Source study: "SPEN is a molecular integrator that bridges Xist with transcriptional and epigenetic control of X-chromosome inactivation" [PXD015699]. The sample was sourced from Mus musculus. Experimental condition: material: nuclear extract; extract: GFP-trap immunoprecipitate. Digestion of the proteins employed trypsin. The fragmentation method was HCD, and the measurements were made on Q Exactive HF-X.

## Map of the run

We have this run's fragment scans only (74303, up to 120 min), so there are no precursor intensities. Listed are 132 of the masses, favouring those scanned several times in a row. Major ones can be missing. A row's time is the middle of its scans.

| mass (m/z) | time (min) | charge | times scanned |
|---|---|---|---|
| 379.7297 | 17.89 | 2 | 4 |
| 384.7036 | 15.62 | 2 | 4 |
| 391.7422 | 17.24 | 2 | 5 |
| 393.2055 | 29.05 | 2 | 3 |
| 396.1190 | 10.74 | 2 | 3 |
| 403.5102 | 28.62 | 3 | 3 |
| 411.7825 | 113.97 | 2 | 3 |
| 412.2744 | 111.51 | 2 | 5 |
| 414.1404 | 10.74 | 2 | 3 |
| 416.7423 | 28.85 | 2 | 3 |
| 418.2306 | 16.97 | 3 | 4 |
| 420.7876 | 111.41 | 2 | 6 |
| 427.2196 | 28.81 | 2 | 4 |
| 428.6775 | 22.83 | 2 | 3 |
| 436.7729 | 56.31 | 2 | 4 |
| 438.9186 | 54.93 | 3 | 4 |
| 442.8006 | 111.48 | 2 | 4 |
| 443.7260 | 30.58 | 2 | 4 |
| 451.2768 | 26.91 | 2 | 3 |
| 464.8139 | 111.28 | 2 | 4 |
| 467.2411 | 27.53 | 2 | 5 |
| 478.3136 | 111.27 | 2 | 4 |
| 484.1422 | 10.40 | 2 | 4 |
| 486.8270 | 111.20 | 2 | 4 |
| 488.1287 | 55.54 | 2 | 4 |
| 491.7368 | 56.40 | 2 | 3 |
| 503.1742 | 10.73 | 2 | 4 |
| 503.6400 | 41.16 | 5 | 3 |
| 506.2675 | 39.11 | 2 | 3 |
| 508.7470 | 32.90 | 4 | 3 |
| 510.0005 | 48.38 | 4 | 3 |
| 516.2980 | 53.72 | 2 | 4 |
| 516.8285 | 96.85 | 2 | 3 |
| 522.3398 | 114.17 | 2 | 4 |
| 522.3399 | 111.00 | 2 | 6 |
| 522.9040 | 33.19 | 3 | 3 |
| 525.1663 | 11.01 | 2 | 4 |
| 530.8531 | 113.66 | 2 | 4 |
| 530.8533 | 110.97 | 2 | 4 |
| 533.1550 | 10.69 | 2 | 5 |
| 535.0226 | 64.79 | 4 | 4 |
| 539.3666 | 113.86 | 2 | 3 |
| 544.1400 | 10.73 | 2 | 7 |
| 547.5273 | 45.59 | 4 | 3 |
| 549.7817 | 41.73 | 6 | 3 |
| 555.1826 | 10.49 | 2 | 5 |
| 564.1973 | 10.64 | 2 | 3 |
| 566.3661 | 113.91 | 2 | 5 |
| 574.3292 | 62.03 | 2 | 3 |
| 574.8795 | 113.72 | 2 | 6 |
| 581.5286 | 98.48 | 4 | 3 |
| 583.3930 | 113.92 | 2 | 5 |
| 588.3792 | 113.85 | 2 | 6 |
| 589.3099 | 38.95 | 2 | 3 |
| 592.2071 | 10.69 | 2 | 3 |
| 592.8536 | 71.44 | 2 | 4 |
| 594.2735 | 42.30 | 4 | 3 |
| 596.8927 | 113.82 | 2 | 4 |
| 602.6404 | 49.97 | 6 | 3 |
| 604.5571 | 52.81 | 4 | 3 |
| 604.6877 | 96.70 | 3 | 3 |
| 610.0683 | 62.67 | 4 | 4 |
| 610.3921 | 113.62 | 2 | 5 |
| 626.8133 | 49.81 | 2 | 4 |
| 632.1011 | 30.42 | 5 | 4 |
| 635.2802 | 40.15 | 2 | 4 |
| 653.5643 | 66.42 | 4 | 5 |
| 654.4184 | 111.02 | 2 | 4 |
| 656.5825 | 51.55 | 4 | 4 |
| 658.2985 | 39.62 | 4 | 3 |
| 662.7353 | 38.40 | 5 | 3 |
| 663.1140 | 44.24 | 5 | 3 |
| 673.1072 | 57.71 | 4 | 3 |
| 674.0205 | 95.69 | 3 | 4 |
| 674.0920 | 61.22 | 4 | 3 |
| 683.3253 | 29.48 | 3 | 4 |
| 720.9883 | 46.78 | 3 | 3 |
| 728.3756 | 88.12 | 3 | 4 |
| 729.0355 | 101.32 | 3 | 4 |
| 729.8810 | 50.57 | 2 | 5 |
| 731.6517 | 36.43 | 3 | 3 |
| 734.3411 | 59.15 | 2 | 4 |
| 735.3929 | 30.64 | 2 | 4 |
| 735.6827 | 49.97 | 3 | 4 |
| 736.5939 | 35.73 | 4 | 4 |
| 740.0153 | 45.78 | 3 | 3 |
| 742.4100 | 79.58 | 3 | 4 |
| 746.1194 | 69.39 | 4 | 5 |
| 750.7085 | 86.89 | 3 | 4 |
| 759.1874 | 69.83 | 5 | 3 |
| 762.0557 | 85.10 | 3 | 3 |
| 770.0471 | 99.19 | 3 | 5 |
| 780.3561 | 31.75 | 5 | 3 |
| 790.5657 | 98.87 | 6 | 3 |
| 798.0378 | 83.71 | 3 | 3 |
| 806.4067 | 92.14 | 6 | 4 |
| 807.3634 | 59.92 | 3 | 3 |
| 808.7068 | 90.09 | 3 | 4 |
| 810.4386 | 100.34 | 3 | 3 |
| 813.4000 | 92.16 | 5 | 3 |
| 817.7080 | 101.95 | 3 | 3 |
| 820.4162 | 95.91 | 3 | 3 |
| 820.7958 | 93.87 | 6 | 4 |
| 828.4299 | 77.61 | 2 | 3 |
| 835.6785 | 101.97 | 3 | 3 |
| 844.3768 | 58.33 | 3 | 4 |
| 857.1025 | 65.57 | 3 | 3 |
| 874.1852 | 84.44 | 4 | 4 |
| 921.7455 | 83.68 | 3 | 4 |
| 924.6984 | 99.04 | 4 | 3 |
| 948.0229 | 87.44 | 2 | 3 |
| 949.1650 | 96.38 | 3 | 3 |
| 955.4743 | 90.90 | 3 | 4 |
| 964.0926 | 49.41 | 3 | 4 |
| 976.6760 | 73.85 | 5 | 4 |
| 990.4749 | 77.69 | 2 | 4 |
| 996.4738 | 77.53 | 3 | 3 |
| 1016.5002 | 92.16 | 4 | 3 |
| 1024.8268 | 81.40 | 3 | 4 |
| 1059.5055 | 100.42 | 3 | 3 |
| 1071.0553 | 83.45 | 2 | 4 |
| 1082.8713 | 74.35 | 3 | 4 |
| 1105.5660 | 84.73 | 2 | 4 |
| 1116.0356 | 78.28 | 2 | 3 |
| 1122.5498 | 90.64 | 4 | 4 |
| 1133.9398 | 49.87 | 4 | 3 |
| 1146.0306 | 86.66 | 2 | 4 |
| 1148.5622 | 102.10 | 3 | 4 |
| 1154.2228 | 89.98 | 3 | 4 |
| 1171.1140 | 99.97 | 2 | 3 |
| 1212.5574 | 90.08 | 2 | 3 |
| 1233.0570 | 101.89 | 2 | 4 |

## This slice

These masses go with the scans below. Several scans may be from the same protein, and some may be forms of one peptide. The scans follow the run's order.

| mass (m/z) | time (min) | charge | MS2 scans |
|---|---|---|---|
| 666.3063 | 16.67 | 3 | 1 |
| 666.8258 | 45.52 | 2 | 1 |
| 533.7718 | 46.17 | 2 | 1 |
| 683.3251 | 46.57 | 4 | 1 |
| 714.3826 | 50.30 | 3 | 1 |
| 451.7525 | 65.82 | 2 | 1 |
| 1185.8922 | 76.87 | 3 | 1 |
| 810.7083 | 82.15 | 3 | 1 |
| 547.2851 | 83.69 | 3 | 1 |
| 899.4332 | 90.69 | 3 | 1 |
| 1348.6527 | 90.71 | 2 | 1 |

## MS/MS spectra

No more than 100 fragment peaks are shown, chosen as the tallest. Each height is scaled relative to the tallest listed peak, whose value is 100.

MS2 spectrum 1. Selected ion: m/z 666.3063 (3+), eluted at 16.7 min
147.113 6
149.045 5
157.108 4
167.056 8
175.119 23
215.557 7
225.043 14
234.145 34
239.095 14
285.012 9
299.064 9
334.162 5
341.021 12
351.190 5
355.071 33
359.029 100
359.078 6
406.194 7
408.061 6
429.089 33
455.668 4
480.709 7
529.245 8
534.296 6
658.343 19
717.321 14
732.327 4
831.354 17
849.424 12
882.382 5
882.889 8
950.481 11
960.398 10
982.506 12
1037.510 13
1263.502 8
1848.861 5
Rank 1: REENTSNESTDVTKGDSK 0.99
From: Histone acetyltransferase p300 (Ep300, B2RWS6)
Fragment matches: 147.113 y1, 234.145 y2, 406.194 y4, 480.709 b8^2, 529.245 b4, 534.296 y5, 717.321 b6, 732.327 b13^2, 831.354 b7, 849.424 y8, 882.382 b16^2, 882.889 b16^2 isotope, 950.481 y9, 960.398 b8, 1037.510 y10, 1263.502 b11

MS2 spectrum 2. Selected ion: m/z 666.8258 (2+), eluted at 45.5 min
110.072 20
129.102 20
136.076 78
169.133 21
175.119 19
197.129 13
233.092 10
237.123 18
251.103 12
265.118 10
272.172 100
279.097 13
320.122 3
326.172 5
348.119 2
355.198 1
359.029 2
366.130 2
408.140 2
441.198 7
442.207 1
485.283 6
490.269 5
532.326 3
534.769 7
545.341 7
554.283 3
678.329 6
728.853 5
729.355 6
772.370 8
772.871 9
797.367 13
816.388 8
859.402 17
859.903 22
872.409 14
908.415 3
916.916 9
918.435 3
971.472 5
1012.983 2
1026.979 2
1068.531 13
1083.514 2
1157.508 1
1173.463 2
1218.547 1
Rank 1: YTPVEDLQDPR 0.98
From: Histone-lysine N-methyltransferase SETD1A (Setd1a, E9PYH6)
Fragment matches: 136.076 Y immonium, 169.133 internal PV-CO, 175.119 y1, 197.129 internal PV, 237.123 a2, 265.118 b2, 272.172 y2, 326.172 internal PVE, 441.198 internal PVED, 534.769 y9^2, 554.283 internal PVEDL, 872.409 y7, 971.472 y8, 1068.531 y9

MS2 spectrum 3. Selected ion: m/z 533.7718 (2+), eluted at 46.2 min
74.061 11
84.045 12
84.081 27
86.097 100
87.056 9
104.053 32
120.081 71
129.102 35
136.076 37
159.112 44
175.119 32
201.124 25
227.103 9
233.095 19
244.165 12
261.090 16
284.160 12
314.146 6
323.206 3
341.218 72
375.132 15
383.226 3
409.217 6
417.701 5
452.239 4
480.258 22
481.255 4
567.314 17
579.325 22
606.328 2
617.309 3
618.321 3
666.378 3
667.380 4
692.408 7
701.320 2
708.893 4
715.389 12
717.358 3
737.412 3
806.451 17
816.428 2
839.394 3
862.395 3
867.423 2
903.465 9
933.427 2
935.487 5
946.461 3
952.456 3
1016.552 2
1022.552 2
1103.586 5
Rank 1: MENLVAYAR 0.99
From: Histone acetyltransferase p300 (Ep300, B2RWS6)
Fragment matches: 84.045 E-H2O immonium, 86.097 L/I immonium, 87.056 N immonium, 104.053 M immonium, 136.076 Y immonium, 175.119 y1, 233.095 a2, 261.090 b2, 375.132 b3, 409.217 y3, 480.258 y4, 579.325 y5, 692.408 y6, 806.451 y7, 935.487 y8
Another precursor seems to contribute: TDKTPDGFAVPEPPK, 3+, precursor 533.61. Ions: 244.165 y2, 341.218 y3, 567.314 y5, 666.378 y6, 862.395 b8, 933.427 b9

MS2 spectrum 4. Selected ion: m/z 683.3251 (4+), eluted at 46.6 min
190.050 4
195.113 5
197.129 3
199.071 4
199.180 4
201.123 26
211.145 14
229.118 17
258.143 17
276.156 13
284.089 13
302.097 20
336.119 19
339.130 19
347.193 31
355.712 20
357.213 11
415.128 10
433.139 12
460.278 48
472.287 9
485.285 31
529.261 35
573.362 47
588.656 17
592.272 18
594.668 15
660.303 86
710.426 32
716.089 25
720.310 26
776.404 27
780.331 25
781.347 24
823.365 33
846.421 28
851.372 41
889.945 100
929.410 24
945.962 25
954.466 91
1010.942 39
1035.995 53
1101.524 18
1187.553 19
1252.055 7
Rank 1: KVEGDMYESANNRAEYYHLLAEK 0.99
From: Histone acetyltransferase p300 (Ep300, B2RWS6)
Fragment matches: 201.123 internal VE-CO, 211.145 b2-NH3, 229.118 internal VE, 258.143 y2-H2O, 276.156 y2, 284.089 internal EGD-H2O, 302.097 internal EGD, 347.193 y3, 355.712 y6^2, 357.213 b3, 433.139 internal EGDM, 460.278 y4, 529.261 b5, 573.362 y5, 660.303 b6, 710.426 y6, 823.365 b7, 846.421 y14^2, 889.945 y15^2, 929.410 b16^2, 945.962 y16-NH3^2, 954.466 y16^2, 1010.942 b17^2, 1035.995 y17^2, 1101.524 y18^2, 1187.553 y20^2, 1252.055 y21^2

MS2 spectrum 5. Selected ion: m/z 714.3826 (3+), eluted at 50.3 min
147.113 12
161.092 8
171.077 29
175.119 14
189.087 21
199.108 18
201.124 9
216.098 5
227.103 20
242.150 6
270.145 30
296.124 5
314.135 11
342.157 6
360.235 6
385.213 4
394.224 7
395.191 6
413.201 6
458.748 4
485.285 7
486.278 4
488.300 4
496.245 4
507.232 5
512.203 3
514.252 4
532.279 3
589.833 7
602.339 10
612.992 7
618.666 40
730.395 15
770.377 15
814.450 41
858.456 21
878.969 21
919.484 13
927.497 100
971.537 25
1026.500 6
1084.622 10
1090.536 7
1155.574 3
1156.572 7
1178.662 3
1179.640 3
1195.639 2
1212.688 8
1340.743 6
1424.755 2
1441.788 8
Rank 1: STVPESVTQQILQQNQGRK 0.99
From: Active regulator of SIRT1 (Rps19bp1, Q8C6B9)
Fragment matches: 147.113 y1, 161.092 a2, 171.077 b2-H2O, 189.087 b2, 199.108 internal PE-CO, 201.124 internal TV, 227.103 internal PE, 242.150 internal QI, 270.145 b3-H2O, 296.124 internal PES-H2O, 314.135 internal PES, 360.235 y3, 385.213 b4, 413.201 internal VPES, 486.278 y8^2, 488.300 y4, 496.245 b5-H2O, 514.252 b5, 602.339 y5, 618.666 y16^3, 730.395 y6, 814.450 y14^2, 858.456 y7, 878.969 y15^2, 927.497 y16^2, 971.537 y8, 1084.622 y9, 1212.688 y10, 1340.743 y11, 1424.755 y12-NH3, 1441.788 y12

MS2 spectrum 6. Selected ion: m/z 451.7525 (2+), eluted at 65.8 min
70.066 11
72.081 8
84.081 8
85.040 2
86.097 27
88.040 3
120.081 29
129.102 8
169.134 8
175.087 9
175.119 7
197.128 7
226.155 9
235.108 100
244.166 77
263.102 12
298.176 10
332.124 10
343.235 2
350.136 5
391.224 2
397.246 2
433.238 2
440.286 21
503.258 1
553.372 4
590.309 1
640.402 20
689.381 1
Rank 1: DFSLPVPK 0.99
From: Histone-lysine N-methyltransferase SETD1A (Setd1a, E9PYH6)
Fragment matches: 70.066 P immonium, 72.081 V immonium, 84.081 K-NH3 immonium, 86.097 L/I immonium, 88.040 a1, 120.081 F immonium, 129.102 y1-H2O, 169.134 internal PV-CO, 197.128 internal PV, 226.155 y2-H2O, 235.108 a2, 244.166 y2, 263.102 b2, 298.176 internal SLP, 332.124 b3-H2O, 343.235 y3, 350.136 b3, 397.246 internal SLPV, 440.286 y4, 553.372 y5, 640.402 y6

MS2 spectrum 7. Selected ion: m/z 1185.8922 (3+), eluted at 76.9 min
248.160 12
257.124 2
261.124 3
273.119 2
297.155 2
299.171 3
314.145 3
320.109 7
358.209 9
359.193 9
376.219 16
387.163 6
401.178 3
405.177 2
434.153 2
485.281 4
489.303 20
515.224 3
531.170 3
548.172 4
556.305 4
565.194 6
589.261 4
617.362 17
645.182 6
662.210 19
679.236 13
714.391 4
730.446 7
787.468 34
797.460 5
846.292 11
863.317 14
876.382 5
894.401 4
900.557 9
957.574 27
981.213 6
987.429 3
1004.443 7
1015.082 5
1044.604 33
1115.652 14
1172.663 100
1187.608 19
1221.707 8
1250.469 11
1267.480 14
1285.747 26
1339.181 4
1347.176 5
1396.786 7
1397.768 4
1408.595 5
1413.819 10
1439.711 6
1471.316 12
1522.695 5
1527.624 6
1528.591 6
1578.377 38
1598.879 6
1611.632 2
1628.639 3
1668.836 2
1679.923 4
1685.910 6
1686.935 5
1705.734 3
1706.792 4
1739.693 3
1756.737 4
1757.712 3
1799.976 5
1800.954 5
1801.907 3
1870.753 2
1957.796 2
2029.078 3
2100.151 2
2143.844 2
Rank 1: MGMMNNPSPYGSPYTQNSGQQIGASGLGLQIQTK 0.99
From: Histone acetyltransferase p300 (Ep300, B2RWS6)
Fragment matches: 248.160 y2, 257.124 internal QQ, 261.124 internal PY, 273.119 internal SGQ, 299.171 internal QIG, 314.145 internal GQQ, 320.109 b3, 358.209 y3-H2O, 359.193 y3-NH3, 376.219 y3, 387.163 internal QNSG, 401.178 internal SGQQ, 405.177 internal SPYG, 434.153 internal GMMN, 489.303 y4, 548.172 b5-NH3, 565.194 b5, 589.261 internal PSPYGS, 617.362 y5, 662.210 b6-NH3, 679.236 b6, 730.446 y6, 787.468 y7, 846.292 b8-NH3, 863.317 b8, 900.557 y8, 957.574 y9, 1044.604 y10, 1115.652 y11, 1172.663 y12, 1250.469 b12-NH3, 1267.480 b12, 1285.747 y13, 1347.176 y26^2, 1396.786 y14-NH3, 1413.819 y14, 1527.624 b14, 1598.879 y16, 1611.632 b15-NH3, 1628.639 b15, 1685.910 y17, 1739.693 b16-NH3, 1756.737 b16, 1799.976 y18, 1870.753 b17, 1957.796 b18, 2029.078 y20

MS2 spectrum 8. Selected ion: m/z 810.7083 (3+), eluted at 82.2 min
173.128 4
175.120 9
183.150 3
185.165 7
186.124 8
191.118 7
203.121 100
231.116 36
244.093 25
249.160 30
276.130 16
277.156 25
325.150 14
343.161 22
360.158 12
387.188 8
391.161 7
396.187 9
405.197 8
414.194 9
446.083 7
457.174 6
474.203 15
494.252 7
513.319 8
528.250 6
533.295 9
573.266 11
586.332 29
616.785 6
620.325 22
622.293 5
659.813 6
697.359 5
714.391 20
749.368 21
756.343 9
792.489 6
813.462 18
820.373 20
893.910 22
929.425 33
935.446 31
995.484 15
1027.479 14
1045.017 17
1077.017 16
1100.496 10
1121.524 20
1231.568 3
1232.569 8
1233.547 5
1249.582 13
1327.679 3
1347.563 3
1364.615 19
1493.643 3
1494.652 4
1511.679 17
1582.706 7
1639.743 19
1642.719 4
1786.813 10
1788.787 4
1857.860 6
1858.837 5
Rank 1: MVENVAFGAFDQWWESKEEK 0.99
From: Histone-lysine N-methyltransferase SETD1A (Setd1a, E9PYH6)
Fragment matches: 203.121 a2, 231.116 b2, 244.093 internal EN, 325.150 internal VEN-H2O, 343.161 internal VEN, 360.158 b3, 387.188 y3-H2O, 391.161 internal FDQ, 405.197 y3, 457.174 b4-NH3, 474.203 b4, 533.295 y4, 573.266 b5, 616.785 y9-NH3^2, 620.325 y5, 749.368 y6, 756.343 y11^2, 820.373 y13^2, 893.910 y14^2, 929.425 y15^2, 935.446 y7, 1027.479 y17-NH3^2, 1100.496 y18^2, 1121.524 y8, 1231.568 y9-H2O, 1232.569 y9-NH3, 1249.582 y9, 1364.615 y10, 1494.652 y11-NH3, 1511.679 y11, 1582.706 y12, 1639.743 y13, 1786.813 y14, 1857.860 y15

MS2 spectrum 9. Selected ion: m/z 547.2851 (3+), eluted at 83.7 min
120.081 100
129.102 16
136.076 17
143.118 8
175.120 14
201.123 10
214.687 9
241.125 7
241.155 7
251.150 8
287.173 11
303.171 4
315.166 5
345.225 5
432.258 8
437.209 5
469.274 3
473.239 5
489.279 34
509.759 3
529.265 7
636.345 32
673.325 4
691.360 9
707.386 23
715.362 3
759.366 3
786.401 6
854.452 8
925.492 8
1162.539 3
Rank 1: SGGITGIEAFAFGSGLR 0.99
From: Histone-lysine N-methyltransferase SETD1A (Setd1a, E9PYH6)
Fragment matches: 120.081 F immonium, 175.120 y1, 287.173 a4, 315.166 b4, 345.225 y3, 432.258 y4, 473.239 b6, 489.279 y5, 636.345 y6, 707.386 y7, 715.362 b8, 786.401 b9, 854.452 y8, 925.492 y9

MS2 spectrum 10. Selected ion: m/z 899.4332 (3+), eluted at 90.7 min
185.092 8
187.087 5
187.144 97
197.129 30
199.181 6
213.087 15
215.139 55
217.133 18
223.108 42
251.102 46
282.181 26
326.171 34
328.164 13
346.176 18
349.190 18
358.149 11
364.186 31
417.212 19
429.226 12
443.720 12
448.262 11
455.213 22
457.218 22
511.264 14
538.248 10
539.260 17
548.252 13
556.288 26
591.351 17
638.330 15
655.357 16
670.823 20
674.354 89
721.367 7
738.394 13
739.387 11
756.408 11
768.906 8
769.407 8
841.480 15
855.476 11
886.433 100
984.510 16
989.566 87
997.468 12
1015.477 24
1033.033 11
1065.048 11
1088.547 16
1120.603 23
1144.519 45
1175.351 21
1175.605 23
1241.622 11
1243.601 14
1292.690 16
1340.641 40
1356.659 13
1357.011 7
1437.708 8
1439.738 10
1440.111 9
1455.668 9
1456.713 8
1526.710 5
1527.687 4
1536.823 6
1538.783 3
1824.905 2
Rank 1: VWGNVVTVEWADPVEEPDPEVMAK 0.99
From: Heterogeneous nuclear ribonucleoprotein Q (Hnrnpr, Q8VHM5)
Fragment matches: 185.092 internal DP-CO, 197.129 internal PV, 213.087 internal DP, 326.171 internal PVE, 349.190 y3, 358.149 internal WGN, 429.226 a4, 443.720 y8^2, 448.262 y4, 455.213 internal PVEE, 457.218 b4, 538.248 internal PDPEV, 539.260 b5-NH3, 556.288 b5, 638.330 b6-NH3, 655.357 b6, 670.823 y12^2, 674.354 y6, 738.394 b7-H2O, 756.408 b7, 855.476 b8, 886.433 y8, 984.510 b9, 997.468 y9-H2O, 1015.477 y9, 1144.519 y10, 1241.622 b11, 1340.641 y12, 1356.659 b12, 1455.668 y13, 1526.710 y14

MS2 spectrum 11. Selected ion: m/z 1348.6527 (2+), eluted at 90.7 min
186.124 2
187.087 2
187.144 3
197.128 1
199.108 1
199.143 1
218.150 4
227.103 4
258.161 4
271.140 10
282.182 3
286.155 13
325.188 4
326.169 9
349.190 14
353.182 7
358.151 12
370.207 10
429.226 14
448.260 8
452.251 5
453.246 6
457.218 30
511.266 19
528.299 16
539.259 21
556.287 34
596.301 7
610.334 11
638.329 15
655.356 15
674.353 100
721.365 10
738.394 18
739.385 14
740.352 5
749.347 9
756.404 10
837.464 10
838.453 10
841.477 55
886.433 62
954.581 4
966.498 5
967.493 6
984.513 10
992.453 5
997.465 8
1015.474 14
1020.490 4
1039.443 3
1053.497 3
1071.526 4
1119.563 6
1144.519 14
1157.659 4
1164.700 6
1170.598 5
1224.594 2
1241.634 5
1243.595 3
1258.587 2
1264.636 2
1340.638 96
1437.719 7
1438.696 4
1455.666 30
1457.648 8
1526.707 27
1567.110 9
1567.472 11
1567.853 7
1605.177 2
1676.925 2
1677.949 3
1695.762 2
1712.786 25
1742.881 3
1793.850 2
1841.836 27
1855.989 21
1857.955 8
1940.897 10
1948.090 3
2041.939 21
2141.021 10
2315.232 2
Same neutral mass as scan 10, at another charge and at about the same time. Recurring here: that scan's y4, y6, y8, y9, y10, y12, y13 and y14.
Rank 1: VWGNVVTVEWADPVEEPDPEVMAK 0.99
From: Heterogeneous nuclear ribonucleoprotein Q (Hnrnpr, Q8VHM5)
Fragment matches: 197.128 internal PV, 199.108 internal EP-CO, 199.143 internal VV, 218.150 y2, 227.103 internal EP, 258.161 a2, 271.140 internal GNV, 286.155 b2, 326.169 internal PVE, 349.190 y3, 358.151 internal WGN, 370.207 internal GNVV, 429.226 a4, 448.260 y4, 457.218 b4, 539.259 b5-NH3, 556.287 b5, 638.329 b6-NH3, 655.356 b6, 674.353 y6, 738.394 b7-H2O, 756.404 b7, 837.464 b8-H2O, 838.453 b8-NH3, 886.433 y8, 966.498 b9-H2O, 967.493 b9-NH3, 984.513 b9, 997.465 y9-H2O, 1015.474 y9, 1144.519 y10, 1170.598 b10, 1224.594 b11-NH3, 1241.634 b11, 1243.595 y11, 1340.638 y12, 1455.666 y13, 1526.707 y14, 1695.762 y15-NH3, 1712.786 y15, 1793.850 b16-NH3, 1841.836 y16, 1940.897 y17, 2041.939 y18, 2141.021 y19

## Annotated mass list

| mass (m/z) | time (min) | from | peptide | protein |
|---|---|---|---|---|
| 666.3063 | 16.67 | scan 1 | REENTSNESTDVTKGDSK | Ep300 |
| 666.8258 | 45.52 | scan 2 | YTPVEDLQDPR | Setd1a |
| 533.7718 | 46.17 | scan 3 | MENLVAYAR | Ep300 |
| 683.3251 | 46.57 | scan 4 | KVEGDMYESANNRAEYYHLLAEK | Ep300 |
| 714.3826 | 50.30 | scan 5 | STVPESVTQQILQQNQGRK | Rps19bp1 |
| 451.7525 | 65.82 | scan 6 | DFSLPVPK | Setd1a |
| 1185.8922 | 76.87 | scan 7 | MGMMNNPSPYGSPYTQNSGQQIGASGLGLQIQTK | Ep300 |
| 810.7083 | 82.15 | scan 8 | MVENVAFGAFDQWWESKEEK | Setd1a |
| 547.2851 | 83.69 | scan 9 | SGGITGIEAFAFGSGLR | Setd1a |
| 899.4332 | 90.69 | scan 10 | VWGNVVTVEWADPVEEPDPEVMAK | Hnrnpr |
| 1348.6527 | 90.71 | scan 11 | VWGNVVTVEWADPVEEPDPEVMAK | Hnrnpr |

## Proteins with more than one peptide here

- Scans 1, 3, 4 and 7: 4 peptides of Histone acetyltransferase p300 (Ep300, B2RWS6). These scans cover residues 245-278, 606-637 and 1528-1545 of its 2412 residues.
- Scans 2, 6, 8 and 9: 4 peptides of Histone-lysine N-methyltransferase SETD1A (Setd1a, E9PYH6). These scans cover residues 54-64, 73-80, 829-848 and 884-900 of its 1716 residues.